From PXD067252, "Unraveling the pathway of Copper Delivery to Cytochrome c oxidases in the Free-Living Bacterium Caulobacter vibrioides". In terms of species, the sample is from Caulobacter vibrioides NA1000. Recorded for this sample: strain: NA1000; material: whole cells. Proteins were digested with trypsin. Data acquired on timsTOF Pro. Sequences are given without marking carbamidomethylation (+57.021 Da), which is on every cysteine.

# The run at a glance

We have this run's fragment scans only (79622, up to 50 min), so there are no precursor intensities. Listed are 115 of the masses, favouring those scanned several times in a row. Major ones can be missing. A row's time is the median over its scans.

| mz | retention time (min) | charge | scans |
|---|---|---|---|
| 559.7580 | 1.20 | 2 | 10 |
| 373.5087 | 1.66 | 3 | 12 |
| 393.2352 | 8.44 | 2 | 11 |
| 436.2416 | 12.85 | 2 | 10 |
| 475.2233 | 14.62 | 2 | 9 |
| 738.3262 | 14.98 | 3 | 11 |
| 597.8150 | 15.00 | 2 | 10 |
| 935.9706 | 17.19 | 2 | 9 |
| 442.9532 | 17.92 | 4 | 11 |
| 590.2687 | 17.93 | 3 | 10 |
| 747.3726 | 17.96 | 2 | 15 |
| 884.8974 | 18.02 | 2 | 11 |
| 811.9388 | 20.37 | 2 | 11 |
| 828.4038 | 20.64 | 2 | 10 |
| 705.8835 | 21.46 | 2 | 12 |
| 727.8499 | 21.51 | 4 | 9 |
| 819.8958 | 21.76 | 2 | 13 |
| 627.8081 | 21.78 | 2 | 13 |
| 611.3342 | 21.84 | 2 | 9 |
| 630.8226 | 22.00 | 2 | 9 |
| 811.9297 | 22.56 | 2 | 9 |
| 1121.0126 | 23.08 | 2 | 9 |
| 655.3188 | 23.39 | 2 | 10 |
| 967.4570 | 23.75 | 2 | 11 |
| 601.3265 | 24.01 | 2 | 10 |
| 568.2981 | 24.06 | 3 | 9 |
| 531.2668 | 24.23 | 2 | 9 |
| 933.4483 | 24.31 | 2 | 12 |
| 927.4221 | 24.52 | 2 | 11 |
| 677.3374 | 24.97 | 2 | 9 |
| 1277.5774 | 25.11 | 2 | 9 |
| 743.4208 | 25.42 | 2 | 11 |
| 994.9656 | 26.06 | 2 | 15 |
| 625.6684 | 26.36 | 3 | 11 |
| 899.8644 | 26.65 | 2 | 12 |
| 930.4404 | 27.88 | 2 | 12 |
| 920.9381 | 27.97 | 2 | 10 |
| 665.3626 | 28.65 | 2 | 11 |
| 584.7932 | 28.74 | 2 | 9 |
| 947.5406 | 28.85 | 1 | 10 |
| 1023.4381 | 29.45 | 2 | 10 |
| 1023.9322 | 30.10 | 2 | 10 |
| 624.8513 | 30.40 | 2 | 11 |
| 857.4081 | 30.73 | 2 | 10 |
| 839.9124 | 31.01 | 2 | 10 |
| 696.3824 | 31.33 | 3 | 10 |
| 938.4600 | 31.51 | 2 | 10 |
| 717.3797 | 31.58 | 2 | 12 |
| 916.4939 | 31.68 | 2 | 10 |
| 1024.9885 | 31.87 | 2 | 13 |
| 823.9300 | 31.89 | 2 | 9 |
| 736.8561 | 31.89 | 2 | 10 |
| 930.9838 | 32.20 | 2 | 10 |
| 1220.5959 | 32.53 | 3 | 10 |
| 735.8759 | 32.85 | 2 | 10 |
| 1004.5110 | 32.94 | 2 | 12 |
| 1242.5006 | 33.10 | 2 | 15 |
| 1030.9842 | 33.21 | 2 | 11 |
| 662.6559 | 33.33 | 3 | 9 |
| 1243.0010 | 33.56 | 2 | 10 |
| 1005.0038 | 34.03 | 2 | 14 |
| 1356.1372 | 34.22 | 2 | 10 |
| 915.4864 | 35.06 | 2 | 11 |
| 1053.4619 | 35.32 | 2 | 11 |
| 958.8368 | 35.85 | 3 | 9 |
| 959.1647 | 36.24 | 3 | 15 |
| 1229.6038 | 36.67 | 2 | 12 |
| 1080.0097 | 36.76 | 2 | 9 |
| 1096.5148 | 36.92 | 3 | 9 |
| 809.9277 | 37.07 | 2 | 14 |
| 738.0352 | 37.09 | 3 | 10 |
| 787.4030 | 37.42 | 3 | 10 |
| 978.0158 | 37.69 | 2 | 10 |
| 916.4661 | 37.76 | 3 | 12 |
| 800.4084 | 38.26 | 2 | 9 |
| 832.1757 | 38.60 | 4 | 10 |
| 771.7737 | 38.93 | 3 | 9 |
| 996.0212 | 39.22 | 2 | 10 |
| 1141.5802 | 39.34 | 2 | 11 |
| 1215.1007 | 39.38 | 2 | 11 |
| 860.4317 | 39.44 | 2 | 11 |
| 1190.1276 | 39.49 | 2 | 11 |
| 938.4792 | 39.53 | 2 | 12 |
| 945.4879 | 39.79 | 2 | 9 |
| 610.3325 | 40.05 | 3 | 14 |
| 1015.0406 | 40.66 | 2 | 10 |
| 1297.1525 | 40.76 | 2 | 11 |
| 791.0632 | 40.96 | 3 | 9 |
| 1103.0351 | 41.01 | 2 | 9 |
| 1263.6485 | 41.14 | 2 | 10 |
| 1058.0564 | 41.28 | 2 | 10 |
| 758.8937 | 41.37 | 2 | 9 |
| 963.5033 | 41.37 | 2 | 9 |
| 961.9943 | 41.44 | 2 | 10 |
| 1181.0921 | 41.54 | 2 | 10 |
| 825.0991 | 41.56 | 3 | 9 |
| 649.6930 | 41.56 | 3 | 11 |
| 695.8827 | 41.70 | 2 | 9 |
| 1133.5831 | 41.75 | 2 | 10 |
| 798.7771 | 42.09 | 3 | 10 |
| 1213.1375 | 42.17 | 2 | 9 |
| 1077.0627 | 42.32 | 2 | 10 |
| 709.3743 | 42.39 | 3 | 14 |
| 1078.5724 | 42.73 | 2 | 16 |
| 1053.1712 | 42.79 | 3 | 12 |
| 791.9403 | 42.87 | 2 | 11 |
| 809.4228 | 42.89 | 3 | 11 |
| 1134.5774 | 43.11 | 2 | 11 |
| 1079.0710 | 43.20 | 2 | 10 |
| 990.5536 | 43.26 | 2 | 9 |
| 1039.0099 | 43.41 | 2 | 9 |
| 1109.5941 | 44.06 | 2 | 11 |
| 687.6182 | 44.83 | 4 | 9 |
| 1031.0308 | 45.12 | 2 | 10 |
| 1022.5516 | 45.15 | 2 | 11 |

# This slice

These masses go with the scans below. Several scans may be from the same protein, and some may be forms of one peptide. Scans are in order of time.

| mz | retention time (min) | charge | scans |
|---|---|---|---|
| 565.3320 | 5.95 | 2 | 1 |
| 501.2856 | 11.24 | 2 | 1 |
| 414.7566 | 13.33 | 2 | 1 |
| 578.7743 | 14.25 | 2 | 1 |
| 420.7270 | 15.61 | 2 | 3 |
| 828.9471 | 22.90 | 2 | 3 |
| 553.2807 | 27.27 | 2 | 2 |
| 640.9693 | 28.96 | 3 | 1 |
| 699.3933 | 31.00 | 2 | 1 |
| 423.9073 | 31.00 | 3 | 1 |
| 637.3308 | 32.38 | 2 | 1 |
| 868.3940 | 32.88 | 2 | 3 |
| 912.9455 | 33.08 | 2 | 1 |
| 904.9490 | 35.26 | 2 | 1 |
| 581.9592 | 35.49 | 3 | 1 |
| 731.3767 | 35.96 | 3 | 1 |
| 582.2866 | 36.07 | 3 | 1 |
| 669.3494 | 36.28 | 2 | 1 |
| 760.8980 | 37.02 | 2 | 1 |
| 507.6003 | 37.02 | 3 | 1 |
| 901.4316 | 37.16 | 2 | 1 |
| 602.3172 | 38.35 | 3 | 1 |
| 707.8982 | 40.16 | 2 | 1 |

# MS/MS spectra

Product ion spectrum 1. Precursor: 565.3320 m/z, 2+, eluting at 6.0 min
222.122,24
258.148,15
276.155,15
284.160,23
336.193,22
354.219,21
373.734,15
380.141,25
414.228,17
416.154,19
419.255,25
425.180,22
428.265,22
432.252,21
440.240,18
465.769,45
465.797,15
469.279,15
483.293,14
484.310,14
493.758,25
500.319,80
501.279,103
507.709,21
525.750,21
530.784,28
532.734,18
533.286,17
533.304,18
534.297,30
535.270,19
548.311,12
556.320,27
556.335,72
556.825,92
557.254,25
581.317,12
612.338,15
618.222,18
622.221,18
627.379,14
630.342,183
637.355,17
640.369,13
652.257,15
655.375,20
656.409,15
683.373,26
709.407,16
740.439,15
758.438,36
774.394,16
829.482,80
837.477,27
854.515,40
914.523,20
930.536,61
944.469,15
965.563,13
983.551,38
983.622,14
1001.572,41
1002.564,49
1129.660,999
Fragment annotation: 258.148 = y2-H2O; 276.155 = y2; 284.160 = b3-NH3; 354.219 = b4-H2O; 414.228 = y4-H2O; 432.252 = y4; 465.769 = y9²⁺; 483.293 = b5-NH3; 500.319 = b5; 501.279 = y10²⁺; 533.286 = y5; 556.320 = precursor-H2O²⁺; 556.825 = precursor-NH3²⁺; 612.338 = y6-H2O; 630.342 = y6; 740.439 = y7-H2O; 758.438 = y7; 829.482 = y8; 837.477 = b9-NH3; 854.515 = b9; 930.536 = y9; 983.551 = b10; 1001.572 = y10; 1129.660 = precursor
Assignment: KATAKPTGVEK
Certainty: almost certain, 99%
Also possible: none found
Protein: Small-conductance mechanosensitive channel (mcsS, A0A0H3CDV2)

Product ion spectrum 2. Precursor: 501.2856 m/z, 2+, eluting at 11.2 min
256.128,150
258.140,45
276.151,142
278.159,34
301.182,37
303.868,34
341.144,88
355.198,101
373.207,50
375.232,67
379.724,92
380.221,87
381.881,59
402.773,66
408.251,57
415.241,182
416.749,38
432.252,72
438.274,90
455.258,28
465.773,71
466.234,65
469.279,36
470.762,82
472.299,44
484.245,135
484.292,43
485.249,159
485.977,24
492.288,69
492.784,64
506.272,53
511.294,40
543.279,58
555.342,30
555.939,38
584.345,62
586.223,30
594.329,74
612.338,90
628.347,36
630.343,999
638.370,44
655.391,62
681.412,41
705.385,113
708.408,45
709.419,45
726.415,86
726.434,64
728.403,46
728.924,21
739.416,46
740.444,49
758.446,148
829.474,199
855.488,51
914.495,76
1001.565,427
Against scan 1, this peptide measures about 128.09 Da lighter. Recurring here: scan 1's y2, y4, y6, y7, y8 and y9²⁺. Shifted by that mass: scan 1's b9 to 726.415 (b8 here).
Fragment annotation: 256.128 = int. PTG; 258.140 = y2-H2O; 276.151 = y2; 355.198 = b4-NH3; 379.724 = y7²⁺; 415.241 = y8²⁺; 432.252 = y4; 465.773 = y9²⁺; 469.279 = b5; 484.245 = int. PTGVE; 492.288 = precursor-H2O²⁺; 612.338 = y6-H2O; 630.343 = y6; 708.408 = b8-H2O; 726.415 = b8; 740.444 = y7-H2O; 758.446 = y7; 829.474 = y8; 1001.565 = precursor
Assignment: ATAKPTGVEK
Certainty: almost certain, 99%
Also possible: none found
Protein: Small-conductance mechanosensitive channel (mcsS, A0A0H3CDV2)

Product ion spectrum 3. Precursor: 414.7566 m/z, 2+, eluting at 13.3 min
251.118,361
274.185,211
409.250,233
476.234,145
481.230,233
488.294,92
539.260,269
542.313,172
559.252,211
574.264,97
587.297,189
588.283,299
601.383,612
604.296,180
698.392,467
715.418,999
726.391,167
Fragment annotation: 488.294 = y4; 601.383 = y5; 698.392 = y7-NH3; 715.418 = y7
Assignment: LGGIANKR
Certainty: more likely than not, 70%
Also possible: another sequence or form (less likely, 30%)
Protein: Laminin G domain protein (CCNA_02262, A0A0H3CBM1), if the peptide is right

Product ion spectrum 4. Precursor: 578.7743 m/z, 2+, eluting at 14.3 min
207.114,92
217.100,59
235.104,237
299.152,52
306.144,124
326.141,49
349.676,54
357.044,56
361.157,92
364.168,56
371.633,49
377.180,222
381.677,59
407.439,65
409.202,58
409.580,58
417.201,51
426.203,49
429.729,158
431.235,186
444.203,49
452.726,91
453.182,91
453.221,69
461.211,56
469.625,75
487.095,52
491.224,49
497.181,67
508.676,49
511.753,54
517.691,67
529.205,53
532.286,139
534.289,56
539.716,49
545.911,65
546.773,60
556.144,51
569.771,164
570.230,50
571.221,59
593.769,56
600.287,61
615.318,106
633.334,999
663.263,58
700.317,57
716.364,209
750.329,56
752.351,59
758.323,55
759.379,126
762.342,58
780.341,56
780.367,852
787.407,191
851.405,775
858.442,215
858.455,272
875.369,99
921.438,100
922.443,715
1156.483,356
Fragment annotation: 207.114 = a2; 217.100 = b2-H2O; 235.104 = b2; 306.144 = b3; 377.180 = b4; 381.677 = y7-H2O²⁺; 417.201 = y8-H2O²⁺; 426.203 = y8²⁺; 431.235 = y4; 452.726 = y9-H2O²⁺; 453.182 = int. YAAM[Oxidation]; 532.286 = y5; 546.773 = precursor-CH4SO²⁺; 569.771 = precursor-H2O²⁺; 615.318 = y6-H2O; 633.334 = y6; 716.364 = y7-CH4SO; 762.342 = y7-H2O; 780.367 = y7; 787.407 = y8-CH4SO; 851.405 = y8; 858.442 = y9-CH4SO; 922.443 = y9
Assignment: AYAAM[Oxidation]TTNAAR
Certainty: almost certain, 99%
Also possible: none found
Protein: Dihydroxy-acid dehydratase (ilvD, B8H367)

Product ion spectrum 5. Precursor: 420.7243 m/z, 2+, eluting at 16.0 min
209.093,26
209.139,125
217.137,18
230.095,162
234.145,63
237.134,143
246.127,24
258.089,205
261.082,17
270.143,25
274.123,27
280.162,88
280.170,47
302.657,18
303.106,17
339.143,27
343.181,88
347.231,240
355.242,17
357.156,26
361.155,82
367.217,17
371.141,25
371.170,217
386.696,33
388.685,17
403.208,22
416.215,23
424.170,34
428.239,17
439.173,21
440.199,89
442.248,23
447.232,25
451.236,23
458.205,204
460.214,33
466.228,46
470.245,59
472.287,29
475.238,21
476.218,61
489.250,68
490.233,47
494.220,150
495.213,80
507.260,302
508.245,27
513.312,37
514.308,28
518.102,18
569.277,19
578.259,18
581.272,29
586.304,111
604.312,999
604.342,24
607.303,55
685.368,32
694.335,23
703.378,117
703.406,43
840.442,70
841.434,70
Fragment annotation: 209.139 = a2; 230.095 = int. PC-CO; 234.145 = y2; 237.134 = b2; 246.127 = int. CL-CO; 258.089 = int. PC; 274.123 = int. CL; 302.657 = y5²⁺; 347.231 = y3; 361.155 = int. CLS; 458.205 = int. PCLS; 470.245 = int. VPCL; 489.250 = y4-H2O; 490.233 = y4-NH3; 494.220 = b4; 507.260 = y4; 586.304 = y5-H2O; 604.312 = y5; 607.303 = b5; 685.368 = y6-H2O; 694.335 = b6; 703.378 = y6; 840.442 = precursor
Assignment: HVPCLSK
Certainty: almost certain, 99%
Also possible: none found
Protein: Dihydroxy-acid dehydratase (ilvD, B8H367)

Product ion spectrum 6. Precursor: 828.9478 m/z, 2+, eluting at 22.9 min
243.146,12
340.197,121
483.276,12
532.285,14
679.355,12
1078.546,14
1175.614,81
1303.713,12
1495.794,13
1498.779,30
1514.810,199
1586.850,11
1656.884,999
Fragment annotation: 243.146 = int. GGK; 340.197 = int. PGGK; 532.285 = y5; 679.355 = y6; 1175.614 = y11; 1303.713 = y12; 1514.810 = y15; 1656.884 = precursor
Assignment: AAPGGKPTQVAFSQAAR
Certainty: highly likely, 90%
Also possible: none found
Protein: Dihydroxy-acid dehydratase (ilvD, B8H367)

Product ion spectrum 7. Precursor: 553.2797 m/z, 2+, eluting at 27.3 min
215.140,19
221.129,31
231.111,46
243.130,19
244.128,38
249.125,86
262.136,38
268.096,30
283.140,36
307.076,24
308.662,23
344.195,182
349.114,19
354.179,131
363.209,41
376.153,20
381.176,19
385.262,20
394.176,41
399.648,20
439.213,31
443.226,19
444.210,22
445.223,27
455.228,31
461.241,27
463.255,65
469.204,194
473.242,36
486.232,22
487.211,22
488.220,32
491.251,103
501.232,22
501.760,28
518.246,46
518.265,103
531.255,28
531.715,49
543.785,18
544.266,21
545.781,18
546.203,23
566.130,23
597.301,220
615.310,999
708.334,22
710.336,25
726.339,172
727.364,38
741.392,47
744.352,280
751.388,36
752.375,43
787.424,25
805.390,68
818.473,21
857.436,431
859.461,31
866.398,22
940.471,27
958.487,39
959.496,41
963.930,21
Fragment annotation: 215.140 = int. TL; 221.129 = a2; 231.111 = b2-H2O; 244.128 = y2-H2O; 249.125 = b2; 262.136 = y2; 283.140 = int. PGQ; 344.195 = b3-H2O; 354.179 = int. PGQA; 443.226 = y4-H2O; 444.210 = y4-NH3; 461.241 = y4; 463.255 = a4; 469.204 = int. PGQAD; 473.242 = b4-H2O; 491.251 = b4; 501.232 = y5-NH3; 518.265 = y5; 597.301 = y6-H2O; 615.310 = y6; 726.339 = y7-H2O; 744.352 = y7; 857.436 = y8; 940.471 = y9-H2O; 958.487 = y9; 959.496 = y9+i
Assignment: FTLEPGQADK
Certainty: almost certain, 99%
Also possible: none found
Protein: DUF3052 domain-containing protein (CCNA_02657, A0A0H3CB58)

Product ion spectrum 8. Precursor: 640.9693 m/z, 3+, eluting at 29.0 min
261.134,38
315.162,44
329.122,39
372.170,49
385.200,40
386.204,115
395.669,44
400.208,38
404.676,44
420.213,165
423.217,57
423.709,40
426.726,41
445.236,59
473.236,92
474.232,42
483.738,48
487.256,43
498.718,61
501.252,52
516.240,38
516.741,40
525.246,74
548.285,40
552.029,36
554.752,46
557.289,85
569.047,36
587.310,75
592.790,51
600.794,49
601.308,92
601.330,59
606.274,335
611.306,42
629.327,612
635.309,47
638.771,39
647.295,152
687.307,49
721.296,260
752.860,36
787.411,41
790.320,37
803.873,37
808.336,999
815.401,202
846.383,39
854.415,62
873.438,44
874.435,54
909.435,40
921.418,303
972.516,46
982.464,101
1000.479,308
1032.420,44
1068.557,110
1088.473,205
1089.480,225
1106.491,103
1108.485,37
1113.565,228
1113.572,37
Fragment annotation: 315.162 = b3; 372.170 = int. WGQ; 386.204 = b4; 395.669 = y8-H2O²⁺; 404.676 = y8²⁺; 420.213 = y4; 473.236 = b5; 516.240 = y10-H2O²⁺; 516.741 = y10-H2O²⁺+i; 525.246 = y10²⁺; 548.285 = b11-H2O²⁺; 557.289 = b11²⁺; 600.794 = b12²⁺; 601.330 = a7; 606.274 = y6; 611.306 = b7-H2O; 629.327 = b7; 687.307 = y13-H2O²⁺; 721.296 = y7; 787.411 = a8; 790.320 = y8-H2O; 803.873 = y16²⁺; 808.336 = y8; 815.401 = b8; 854.415 = b9-H2O; 921.418 = y9; 982.464 = b10-H2O; 1000.479 = b10; 1088.473 = y11-H2O; 1089.480 = y11-NH3; 1106.491 = y11; 1113.572 = b11
Assignment: GKEASGVWGQLSDGESEGK
Certainty: almost certain, 99%
Also possible: none found
Protein: DUF3052 domain-containing protein (CCNA_02657, A0A0H3CB58)

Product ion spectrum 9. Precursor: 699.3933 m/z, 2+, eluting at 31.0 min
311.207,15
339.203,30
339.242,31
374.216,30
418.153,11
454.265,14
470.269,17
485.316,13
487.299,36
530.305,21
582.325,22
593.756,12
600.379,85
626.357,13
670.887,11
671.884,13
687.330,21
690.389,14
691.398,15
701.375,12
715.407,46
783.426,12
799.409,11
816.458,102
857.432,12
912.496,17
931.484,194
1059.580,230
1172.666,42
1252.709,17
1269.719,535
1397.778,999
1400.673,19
Fragment annotation: 311.207 = a4; 339.203 = b4; 339.242 = int. PLK; 374.216 = y4; 454.265 = int. PLKD; 470.269 = y5-NH3; 487.299 = y5; 582.325 = b6; 600.379 = y6; 626.357 = y12-H2O²⁺; 670.887 = y13²⁺; 690.389 = precursor-H2O²⁺; 715.407 = y7; 816.458 = y8; 931.484 = y9; 1059.580 = y10; 1172.666 = y11; 1269.719 = y12; 1397.778 = precursor
Assignment: GAPLKDTDILGAAR
Certainty: almost certain, 99%
Also possible: none found
Protein: DUF3052 domain-containing protein (CCNA_02657, A0A0H3CB58)

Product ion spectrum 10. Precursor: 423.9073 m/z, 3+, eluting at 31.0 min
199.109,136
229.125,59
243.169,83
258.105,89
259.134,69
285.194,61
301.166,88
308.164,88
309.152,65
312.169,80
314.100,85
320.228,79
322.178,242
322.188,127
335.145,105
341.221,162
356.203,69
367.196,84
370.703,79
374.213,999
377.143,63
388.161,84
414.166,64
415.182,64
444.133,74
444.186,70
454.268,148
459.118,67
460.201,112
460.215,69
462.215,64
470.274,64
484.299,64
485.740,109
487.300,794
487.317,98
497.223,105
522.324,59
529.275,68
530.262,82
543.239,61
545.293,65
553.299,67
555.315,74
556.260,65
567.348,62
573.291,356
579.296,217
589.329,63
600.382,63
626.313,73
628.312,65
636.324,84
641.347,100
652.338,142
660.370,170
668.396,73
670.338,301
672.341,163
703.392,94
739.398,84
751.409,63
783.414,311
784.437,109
Against scan 9, this peptide measures about 128.07 Da lighter. Shared peaks include scan 9's y4, y5 and y6.
Fragment annotation: 356.203 = y4-H2O; 374.213 = y4; 454.268 = b4; 460.201 = int. KDTD; 470.274 = y5-NH3; 487.300 = y5; 555.315 = b5; 600.382 = y6; 652.338 = b6-H2O; 670.338 = b6; 783.414 = b7
Assignment: PLKDTDILGAAR
Certainty: more likely than not, 75%
Also possible: another sequence or form (less likely, 25%)
Protein: DUF3052 domain-containing protein (CCNA_02657, A0A0H3CB58), if the peptide is right

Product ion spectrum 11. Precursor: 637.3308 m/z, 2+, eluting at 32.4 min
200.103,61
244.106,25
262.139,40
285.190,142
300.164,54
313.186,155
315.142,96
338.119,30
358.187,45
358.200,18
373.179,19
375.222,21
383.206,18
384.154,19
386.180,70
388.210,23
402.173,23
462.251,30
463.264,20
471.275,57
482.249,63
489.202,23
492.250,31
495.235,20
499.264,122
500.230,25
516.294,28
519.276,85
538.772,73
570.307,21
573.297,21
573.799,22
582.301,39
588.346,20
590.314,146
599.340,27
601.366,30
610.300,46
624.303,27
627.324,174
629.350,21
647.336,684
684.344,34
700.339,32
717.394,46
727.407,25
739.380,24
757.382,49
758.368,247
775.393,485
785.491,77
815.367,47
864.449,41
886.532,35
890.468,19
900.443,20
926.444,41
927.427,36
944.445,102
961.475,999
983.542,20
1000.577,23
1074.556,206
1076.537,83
Fragment annotation: 200.103 = b3; 262.139 = y2; 285.190 = a4; 313.186 = b4; 315.142 = int. WQ; 358.200 = y3-NH3; 375.222 = y3; 462.251 = y4; 499.264 = b5; 519.276 = y5; 573.297 = y11²⁺; 573.799 = y11²⁺+i; 590.314 = y6; 610.300 = b6-NH3; 627.324 = b6; 647.336 = y7; 684.344 = b7; 757.382 = y8-H2O; 758.368 = y8-NH3; 775.393 = y8; 944.445 = y9-NH3; 961.475 = y9; 1074.556 = y10
Assignment: GAAIWQGAGSIDK
Certainty: almost certain, 99%
Also possible: none found
Protein: Uncharacterized protein (CCNA_02219, A0A0H3C9A3)

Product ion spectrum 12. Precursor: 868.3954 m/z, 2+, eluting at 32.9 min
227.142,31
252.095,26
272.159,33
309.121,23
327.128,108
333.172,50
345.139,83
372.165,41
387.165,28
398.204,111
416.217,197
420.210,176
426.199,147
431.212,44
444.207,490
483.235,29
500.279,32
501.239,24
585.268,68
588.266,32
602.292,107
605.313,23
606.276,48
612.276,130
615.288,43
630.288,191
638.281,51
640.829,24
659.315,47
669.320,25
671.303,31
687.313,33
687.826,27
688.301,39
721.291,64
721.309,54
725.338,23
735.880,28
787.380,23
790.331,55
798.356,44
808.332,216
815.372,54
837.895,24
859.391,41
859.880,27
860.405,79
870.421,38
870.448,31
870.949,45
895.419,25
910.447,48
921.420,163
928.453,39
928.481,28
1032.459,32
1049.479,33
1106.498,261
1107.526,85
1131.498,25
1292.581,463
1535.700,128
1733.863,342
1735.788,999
Compared with scan 8, the neutral mass is about 185.11 Da lighter. Recurring here: scan 8's y4, y6, y7, y8, y9 and y11. Shifted by that mass: that scan's b7 to 444.207 (b5 here), b8 to 630.288 (b6 here), b10 to 815.372 (b8 here), b11 to 928.453 (b9 here).
Fragment annotation: 327.128 = b4-H2O; 333.172 = y3; 345.139 = b4; 372.165 = int. WGQ; 416.217 = a5; 420.210 = y4; 426.199 = b5-H2O; 444.207 = b5; 588.266 = y6-H2O; 602.292 = a6; 606.276 = y6; 612.276 = b6-H2O; 630.288 = b6; 638.281 = y12-NH3²⁺; 659.315 = a7; 687.313 = b7; 721.291 = y7; 787.380 = a8; 790.331 = y8-H2O; 798.356 = b8-NH3; 808.332 = y8; 815.372 = b8; 859.391 = precursor-H2O²⁺; 859.880 = precursor-NH3²⁺; 910.447 = b9-H2O; 921.420 = y9; 928.453 = b9; 1032.459 = y10-NH3; 1049.479 = y10; 1106.498 = y11; 1292.581 = y12; 1535.700 = y15; 1735.788 = precursor
Assignment: EASGVWGQLSDGESEGK
Certainty: almost certain, 99%
Also possible: none found
Protein: DUF3052 domain-containing protein (CCNA_02657, A0A0H3CB58)

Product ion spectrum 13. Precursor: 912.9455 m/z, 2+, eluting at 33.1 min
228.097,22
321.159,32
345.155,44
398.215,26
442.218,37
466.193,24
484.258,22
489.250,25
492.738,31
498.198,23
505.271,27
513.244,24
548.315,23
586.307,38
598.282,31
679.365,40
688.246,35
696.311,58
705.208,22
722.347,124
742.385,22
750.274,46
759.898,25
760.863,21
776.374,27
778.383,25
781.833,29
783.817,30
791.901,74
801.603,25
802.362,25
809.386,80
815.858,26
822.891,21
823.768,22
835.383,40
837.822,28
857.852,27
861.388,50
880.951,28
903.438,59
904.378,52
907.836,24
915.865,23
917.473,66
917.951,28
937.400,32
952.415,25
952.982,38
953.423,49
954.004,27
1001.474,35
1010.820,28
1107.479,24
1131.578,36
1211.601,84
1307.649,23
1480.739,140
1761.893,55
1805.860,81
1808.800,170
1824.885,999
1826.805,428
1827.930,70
Fragment annotation: 345.155 = b3; 513.244 = b5; 696.311 = y5; 880.951 = precursor-CH4SO²⁺; 1001.474 = y8; 1211.601 = y10; 1480.739 = y13; 1824.885 = precursor
Assignment: GWTPATPIPHAPNYM[Oxidation]R
Certainty: highly likely, 90%
Also possible: none found
Protein: Chemotaxis protein cheW (CCNA_00803, A0A0H3C4M8)

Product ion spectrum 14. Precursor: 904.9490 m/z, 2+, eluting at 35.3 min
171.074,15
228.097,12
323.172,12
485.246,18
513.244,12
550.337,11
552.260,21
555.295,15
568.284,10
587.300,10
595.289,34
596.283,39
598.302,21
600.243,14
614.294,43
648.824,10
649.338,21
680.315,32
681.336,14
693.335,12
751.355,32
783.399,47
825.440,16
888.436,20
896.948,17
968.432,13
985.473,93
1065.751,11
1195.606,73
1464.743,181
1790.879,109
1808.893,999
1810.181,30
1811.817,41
Against scan 13, this peptide measures about 15.99 Da lighter. The peaks in common include scan 13's b5. Shifted by that mass: that scan's y5 to 680.315, y8 to 985.473, y10 to 1195.606, y13 to 1464.743.
Fragment annotation: 513.244 = b5; 596.283 = b6-H2O; 598.302 = y10²⁺; 614.294 = b6; 648.824 = y11²⁺; 680.315 = y5; 693.335 = b7-H2O; 751.355 = y6; 783.399 = y14²⁺; 968.432 = y8-NH3; 985.473 = y8; 1195.606 = y10; 1464.743 = y13; 1808.893 = precursor
Assignment: GWTPATPIPHAPNYMR
Certainty: highly likely, 90%
Also possible: none found
Protein: Chemotaxis protein cheW (CCNA_00803, A0A0H3C4M8)

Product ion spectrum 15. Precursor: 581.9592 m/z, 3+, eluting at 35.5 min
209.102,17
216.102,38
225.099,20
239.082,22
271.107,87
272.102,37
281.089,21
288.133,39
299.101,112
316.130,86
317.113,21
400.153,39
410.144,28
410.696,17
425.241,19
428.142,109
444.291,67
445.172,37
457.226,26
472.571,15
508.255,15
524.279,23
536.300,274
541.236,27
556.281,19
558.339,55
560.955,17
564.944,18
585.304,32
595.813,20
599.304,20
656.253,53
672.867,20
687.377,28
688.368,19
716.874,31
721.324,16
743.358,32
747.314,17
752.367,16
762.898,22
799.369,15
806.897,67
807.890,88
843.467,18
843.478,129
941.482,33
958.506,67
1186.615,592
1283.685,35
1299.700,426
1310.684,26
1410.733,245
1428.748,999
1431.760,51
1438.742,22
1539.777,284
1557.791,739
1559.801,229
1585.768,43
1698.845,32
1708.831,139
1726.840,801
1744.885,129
Fragment annotation: 288.133 = a2; 316.130 = b2; 444.291 = y4; 445.172 = b3; 457.226 = int. LDLD; 536.300 = y9²⁺; 558.339 = y5; 585.304 = y10-NH3²⁺; 687.377 = y6; 843.478 = y7; 941.482 = y8-NH3; 958.506 = y8; 1186.615 = y10; 1299.700 = y11; 1410.733 = y12-H2O; 1428.748 = y12; 1539.777 = y13-H2O; 1557.791 = y13
Assignment: WEELDLDRENGVIR
Certainty: almost certain, 99%
Also possible: none found
Protein: Dihydroxy-acid dehydratase (ilvD, B8H367)

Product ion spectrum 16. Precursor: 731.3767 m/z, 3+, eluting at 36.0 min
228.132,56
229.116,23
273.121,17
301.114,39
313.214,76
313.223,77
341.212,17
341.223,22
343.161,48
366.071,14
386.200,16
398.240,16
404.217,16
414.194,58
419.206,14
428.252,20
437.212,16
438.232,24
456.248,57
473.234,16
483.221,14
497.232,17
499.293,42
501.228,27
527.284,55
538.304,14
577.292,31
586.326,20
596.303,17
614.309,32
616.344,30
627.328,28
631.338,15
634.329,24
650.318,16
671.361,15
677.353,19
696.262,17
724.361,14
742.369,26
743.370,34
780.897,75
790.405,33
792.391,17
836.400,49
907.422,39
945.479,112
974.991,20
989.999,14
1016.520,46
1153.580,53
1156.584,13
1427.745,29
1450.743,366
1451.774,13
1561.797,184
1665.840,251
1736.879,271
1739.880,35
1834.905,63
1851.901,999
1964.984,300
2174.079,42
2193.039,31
Fragment annotation: 228.132 = b3; 229.116 = int. ID; 313.223 = a4; 341.223 = b4; 428.252 = a5; 438.232 = b5-H2O; 456.248 = b5; 527.284 = b6; 577.292 = y11²⁺; 596.303 = b7-H2O; 614.309 = b7; 616.344 = y6; 677.353 = y13²⁺; 724.361 = b8-H2O; 742.369 = b8; 780.897 = y15-H2O²⁺; 945.479 = y9; 1016.520 = y10; 1153.580 = y11; 1427.745 = b15-H2O; 1450.743 = y14; 1561.797 = y15-NH3; 1665.840 = y16; 1736.879 = y17; 1851.901 = y18; 1964.984 = y19
Assignment: GGLIDASQPTVHAPTMGEALAR
Certainty: almost certain, 99%
Also possible: none found
Protein: Dihydroxy-acid dehydratase (ilvD, B8H367)

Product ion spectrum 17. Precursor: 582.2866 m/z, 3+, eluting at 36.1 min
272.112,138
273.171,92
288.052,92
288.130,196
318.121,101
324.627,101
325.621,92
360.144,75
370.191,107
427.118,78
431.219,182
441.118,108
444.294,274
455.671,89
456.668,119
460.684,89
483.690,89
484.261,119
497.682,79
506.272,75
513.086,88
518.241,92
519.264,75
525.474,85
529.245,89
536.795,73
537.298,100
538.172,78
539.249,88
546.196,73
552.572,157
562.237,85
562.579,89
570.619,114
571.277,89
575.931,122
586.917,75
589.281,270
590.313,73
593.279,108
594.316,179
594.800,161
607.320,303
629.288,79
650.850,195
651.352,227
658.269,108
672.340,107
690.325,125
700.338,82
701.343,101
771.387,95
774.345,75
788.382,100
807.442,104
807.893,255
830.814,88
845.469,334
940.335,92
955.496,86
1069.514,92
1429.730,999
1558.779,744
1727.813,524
Compared with scan 15, the neutral mass is about 0.98 Da heavier. The peaks in common include scan 15's y4. Moved by the same mass, divided by the ion's charge: scan 15's y9²⁺ to 536.795, y12 to 1429.730, y13 to 1558.779.
Fragment annotation: 288.130 = a2; 444.294 = y4; 529.245 = b8²⁺; 536.795 = y9²⁺; 594.316 = y10²⁺; 650.850 = y11²⁺; 651.352 = y11²⁺+i; 771.387 = y13-NH3²⁺; 1429.730 = y12; 1558.779 = y13
Assignment: WEELDLDREN[Deamidated]GVIR
Certainty: highly likely, 95%
Also possible: none found
Protein: Dihydroxy-acid dehydratase (ilvD, B8H367)

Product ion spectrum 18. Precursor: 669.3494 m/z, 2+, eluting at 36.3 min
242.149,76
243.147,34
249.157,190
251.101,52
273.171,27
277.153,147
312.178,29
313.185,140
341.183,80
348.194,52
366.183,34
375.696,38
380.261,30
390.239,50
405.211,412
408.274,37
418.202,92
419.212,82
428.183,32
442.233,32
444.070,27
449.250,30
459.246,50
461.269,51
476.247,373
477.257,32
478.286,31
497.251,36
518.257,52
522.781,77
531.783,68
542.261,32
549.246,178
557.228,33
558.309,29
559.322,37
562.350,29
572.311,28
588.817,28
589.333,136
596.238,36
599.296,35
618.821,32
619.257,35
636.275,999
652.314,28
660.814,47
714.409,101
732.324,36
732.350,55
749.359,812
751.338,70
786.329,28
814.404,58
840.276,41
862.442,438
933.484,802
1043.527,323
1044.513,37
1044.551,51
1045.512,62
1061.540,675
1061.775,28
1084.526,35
Fragment annotation: 242.149 = int. IQ; 249.157 = a2; 277.153 = b2; 313.185 = int. IQA; 366.183 = y6-H2O²⁺; 405.211 = b3; 418.202 = y3; 476.247 = b4; 549.246 = y4; 572.311 = b5-NH3; 589.333 = b5; 619.257 = y5-NH3; 636.275 = y5; 732.324 = y6-NH3; 749.359 = y6; 862.442 = y7; 933.484 = y8; 1043.527 = y9-H2O; 1044.513 = y9-NH3; 1061.540 = y9
Assignment: YIQAIISMENR
Certainty: almost certain, 99%
Also possible: none found
Protein: Chemotaxis protein cheW (CCNA_00803, A0A0H3C4M8)

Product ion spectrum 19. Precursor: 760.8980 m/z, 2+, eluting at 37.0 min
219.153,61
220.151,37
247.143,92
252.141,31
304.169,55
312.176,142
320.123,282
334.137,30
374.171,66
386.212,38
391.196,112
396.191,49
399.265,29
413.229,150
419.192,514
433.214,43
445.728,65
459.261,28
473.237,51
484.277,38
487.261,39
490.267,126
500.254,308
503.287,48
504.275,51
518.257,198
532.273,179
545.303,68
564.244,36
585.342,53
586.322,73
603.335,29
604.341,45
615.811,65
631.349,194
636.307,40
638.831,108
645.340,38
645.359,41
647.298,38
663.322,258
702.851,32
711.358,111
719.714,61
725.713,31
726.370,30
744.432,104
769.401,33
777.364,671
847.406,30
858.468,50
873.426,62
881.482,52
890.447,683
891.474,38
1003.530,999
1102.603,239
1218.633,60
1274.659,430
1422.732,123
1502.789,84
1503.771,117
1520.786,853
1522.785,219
Fragment annotation: 219.153 = a2; 247.143 = b2; 304.169 = b3; 312.176 = y2; 320.123 = int. FGD; 391.196 = a4; 413.229 = y3; 419.192 = b4; 445.728 = y7²⁺; 490.267 = a5; 500.254 = y4; 518.257 = b5; 631.349 = b6; 663.322 = y5; 702.851 = y12-NH3²⁺; 711.358 = y12²⁺; 744.432 = b7; 777.364 = y6; 858.468 = b8; 873.426 = y7-NH3; 890.447 = y7; 1003.530 = y8; 1102.603 = y9; 1274.659 = y11; 1520.786 = precursor
Assignment: VFGDVILNYSTHR
Certainty: almost certain, 99%
Also possible: none found
Protein: Small-conductance mechanosensitive channel (mcsS, A0A0H3CDV2)

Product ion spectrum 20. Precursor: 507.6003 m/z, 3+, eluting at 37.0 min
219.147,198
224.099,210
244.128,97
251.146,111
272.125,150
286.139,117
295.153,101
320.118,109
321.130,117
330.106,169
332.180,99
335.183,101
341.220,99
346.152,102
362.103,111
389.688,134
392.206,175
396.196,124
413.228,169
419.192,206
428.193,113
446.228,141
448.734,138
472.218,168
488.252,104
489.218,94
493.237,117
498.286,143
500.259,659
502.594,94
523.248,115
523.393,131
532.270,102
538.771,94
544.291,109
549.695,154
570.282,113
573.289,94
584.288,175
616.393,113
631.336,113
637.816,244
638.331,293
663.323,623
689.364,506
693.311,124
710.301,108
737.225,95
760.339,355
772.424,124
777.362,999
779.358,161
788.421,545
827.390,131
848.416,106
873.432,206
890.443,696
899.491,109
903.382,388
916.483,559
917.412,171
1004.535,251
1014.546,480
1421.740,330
The same neutral mass as scan 19, at another charge and at about the same time. Shared peaks include scan 19's b4, b6, y3, y4, y5, y6 and y7.
Fragment annotation: 219.147 = a2; 272.125 = int. GDV; 295.153 = y2-NH3; 341.220 = int. ILN; 396.196 = y3-NH3; 413.228 = y3; 419.192 = b4; 500.259 = y4; 631.336 = b6; 637.816 = y11²⁺; 663.323 = y5; 760.339 = y6-NH3; 777.362 = y6; 873.432 = y7-NH3; 890.443 = y7; 1421.740 = y12
Assignment: VFGDVILNYSTHR
Certainty: almost certain, 99%
Also possible: none found
Protein: Small-conductance mechanosensitive channel (mcsS, A0A0H3CDV2)

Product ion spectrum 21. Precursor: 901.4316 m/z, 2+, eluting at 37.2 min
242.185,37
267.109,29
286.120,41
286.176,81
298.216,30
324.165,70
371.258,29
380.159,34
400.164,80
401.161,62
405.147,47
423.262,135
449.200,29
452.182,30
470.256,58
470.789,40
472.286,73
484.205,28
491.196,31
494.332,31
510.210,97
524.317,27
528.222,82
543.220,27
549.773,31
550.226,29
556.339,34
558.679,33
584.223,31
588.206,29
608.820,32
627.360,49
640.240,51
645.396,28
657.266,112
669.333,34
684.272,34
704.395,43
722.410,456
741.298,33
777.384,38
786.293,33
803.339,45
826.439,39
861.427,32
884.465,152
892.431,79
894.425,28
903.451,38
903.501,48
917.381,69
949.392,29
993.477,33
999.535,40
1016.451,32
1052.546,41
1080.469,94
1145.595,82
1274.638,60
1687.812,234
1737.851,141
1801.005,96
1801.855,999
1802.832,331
Fragment annotation: 242.185 = y2-H2O; 400.164 = b5; 405.147 = int. QEM[Oxidation]; 423.262 = y3; 510.210 = b6-H2O; 524.317 = y4; 528.222 = b6; 640.240 = b7-NH3; 657.266 = b7; 704.395 = y6-H2O; 722.410 = y6; 786.293 = b8-H2O; 892.431 = precursor-H2O²⁺; 917.381 = b9; 1016.451 = b10-CH4SO; 1080.469 = b10; 1145.595 = y9; 1274.638 = y10; 1687.812 = y14; 1801.855 = precursor
Assignment: GGPGMQEM[Oxidation]LYPTTYLK
Certainty: almost certain, 99%
Also possible: none found
Protein: Dihydroxy-acid dehydratase (ilvD, B8H367)

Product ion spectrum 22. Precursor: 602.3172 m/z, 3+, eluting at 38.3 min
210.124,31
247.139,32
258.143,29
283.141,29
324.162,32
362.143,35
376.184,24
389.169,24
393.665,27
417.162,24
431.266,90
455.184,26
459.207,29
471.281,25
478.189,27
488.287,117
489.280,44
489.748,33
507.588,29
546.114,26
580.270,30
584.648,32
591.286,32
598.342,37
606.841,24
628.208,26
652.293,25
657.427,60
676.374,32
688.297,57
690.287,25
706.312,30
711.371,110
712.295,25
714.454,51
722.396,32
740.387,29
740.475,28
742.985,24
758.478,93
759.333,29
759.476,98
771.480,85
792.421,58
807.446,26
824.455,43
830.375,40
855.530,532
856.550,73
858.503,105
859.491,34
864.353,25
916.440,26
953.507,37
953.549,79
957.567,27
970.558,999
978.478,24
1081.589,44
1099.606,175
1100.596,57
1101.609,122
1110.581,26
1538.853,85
Fragment annotation: 376.184 = b3; 431.266 = y4; 488.287 = y5; 591.286 = b5; 688.297 = b6-H2O; 706.312 = b6; 714.454 = y7; 759.333 = b7-H2O; 771.480 = y8; 830.375 = b8-H2O; 858.503 = y9; 957.567 = y10
Assignment: VFESQDAAVSGILGGQVK
Certainty: almost certain, 99%
Also possible: none found
Protein: Dihydroxy-acid dehydratase (ilvD, B8H367)

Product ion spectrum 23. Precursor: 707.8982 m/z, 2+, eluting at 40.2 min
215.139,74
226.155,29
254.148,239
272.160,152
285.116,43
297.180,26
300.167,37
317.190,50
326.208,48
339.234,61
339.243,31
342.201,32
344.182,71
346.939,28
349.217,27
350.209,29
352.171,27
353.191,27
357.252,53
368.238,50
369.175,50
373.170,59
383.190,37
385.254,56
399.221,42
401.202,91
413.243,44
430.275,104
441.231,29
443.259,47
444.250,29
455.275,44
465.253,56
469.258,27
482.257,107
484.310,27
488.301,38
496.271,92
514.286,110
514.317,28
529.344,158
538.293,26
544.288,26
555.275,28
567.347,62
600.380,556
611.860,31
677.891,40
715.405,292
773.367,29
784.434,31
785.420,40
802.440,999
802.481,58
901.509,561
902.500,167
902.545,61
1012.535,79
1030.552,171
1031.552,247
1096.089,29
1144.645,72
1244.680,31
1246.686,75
Fragment annotation: 215.139 = int. IT; 254.148 = b3-H2O; 272.160 = b3; 300.167 = y3-NH3; 317.190 = y3; 342.201 = int. LEV; 344.182 = int. TLE; 373.170 = int. VSDA; 399.221 = int. DAVL; 413.243 = y4-NH3; 430.275 = y4; 496.271 = b5-H2O; 514.286 = b5; 529.344 = y5; 600.380 = y6; 715.405 = y7; 784.434 = y8-H2O; 785.420 = y8-NH3; 802.440 = y8; 901.509 = y9; 1012.535 = y10-H2O; 1030.552 = y10; 1244.680 = y12
Assignment: GITLEVSDAVLAAR
Certainty: almost certain, 99%
Also possible: none found
Protein: Dihydroxy-acid dehydratase (ilvD, B8H367)

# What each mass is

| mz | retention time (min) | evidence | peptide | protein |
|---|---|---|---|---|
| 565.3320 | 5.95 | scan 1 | KATAKPTGVEK | mcsS |
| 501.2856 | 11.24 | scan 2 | ATAKPTGVEK | mcsS |
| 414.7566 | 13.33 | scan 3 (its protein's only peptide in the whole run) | LGGIANKR (uncertain) | Laminin G domain protein (A0A0H3CBM1), if the peptide is right (rests on one peptide) |
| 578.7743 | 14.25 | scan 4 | AYAAM[Oxidation]TTNAAR | ilvD |
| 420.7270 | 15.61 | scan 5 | HVPCLSK | ilvD |
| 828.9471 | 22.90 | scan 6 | AAPGGKPTQVAFSQAAR | ilvD |
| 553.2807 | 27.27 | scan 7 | FTLEPGQADK | DUF3052 domain-containing protein (A0A0H3CB58) |
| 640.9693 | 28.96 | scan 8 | GKEASGVWGQLSDGESEGK | DUF3052 domain-containing protein (A0A0H3CB58) |
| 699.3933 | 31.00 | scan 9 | GAPLKDTDILGAAR | DUF3052 domain-containing protein (A0A0H3CB58) |
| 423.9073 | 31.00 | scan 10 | PLKDTDILGAAR (uncertain) | DUF3052 domain-containing protein (A0A0H3CB58), if the peptide is right |
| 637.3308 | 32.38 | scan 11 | GAAIWQGAGSIDK | Uncharacterized protein (A0A0H3C9A3) |
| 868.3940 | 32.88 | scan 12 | EASGVWGQLSDGESEGK | DUF3052 domain-containing protein (A0A0H3CB58) |
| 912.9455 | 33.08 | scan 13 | GWTPATPIPHAPNYM[Oxidation]R | Chemotaxis protein cheW (A0A0H3C4M8) |
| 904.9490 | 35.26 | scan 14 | GWTPATPIPHAPNYMR | Chemotaxis protein cheW (A0A0H3C4M8) |
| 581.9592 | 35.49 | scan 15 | WEELDLDRENGVIR | ilvD |
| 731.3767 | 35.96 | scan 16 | GGLIDASQPTVHAPTMGEALAR | ilvD |
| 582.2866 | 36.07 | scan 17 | WEELDLDREN[Deamidated]GVIR | ilvD |
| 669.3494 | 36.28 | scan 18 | YIQAIISMENR | Chemotaxis protein cheW (A0A0H3C4M8) |
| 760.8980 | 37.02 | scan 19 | VFGDVILNYSTHR | mcsS |
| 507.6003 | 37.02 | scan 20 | VFGDVILNYSTHR | mcsS |
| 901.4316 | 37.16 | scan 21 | GGPGMQEM[Oxidation]LYPTTYLK | ilvD |
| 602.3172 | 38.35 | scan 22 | VFESQDAAVSGILGGQVK | ilvD |
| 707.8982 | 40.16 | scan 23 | GITLEVSDAVLAAR | ilvD |

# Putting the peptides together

- Scans 1, 2, 19 and 20: 3 peptides of Small-conductance mechanosensitive channel (mcsS, A0A0H3CDV2). These scans cover residues 183-195 and 317-327 of its 328 residues.
- Scans 4, 5, 6, 15, 16, 17, 21, 22 and 23: 8 peptides of Dihydroxy-acid dehydratase (ilvD, B8H367). These scans cover residues 307-313, 342-363, 380-410, 454-471, 485-500, 555-568 and 595-605 of its 617 residues.
- Scans 7, 8, 9 and 12: 4 peptides of DUF3052 domain-containing protein (CCNA_02657, A0A0H3CB58). These scans cover residues 2-20, 61-70 and 158-171 of its 198 residues. Scan 10 may belong here too.
- Scans 13, 14 and 18: 2 peptides of Chemotaxis protein cheW (CCNA_00803, A0A0H3C4M8). These scans cover residues 34-49 and 122-132 of its 151 residues.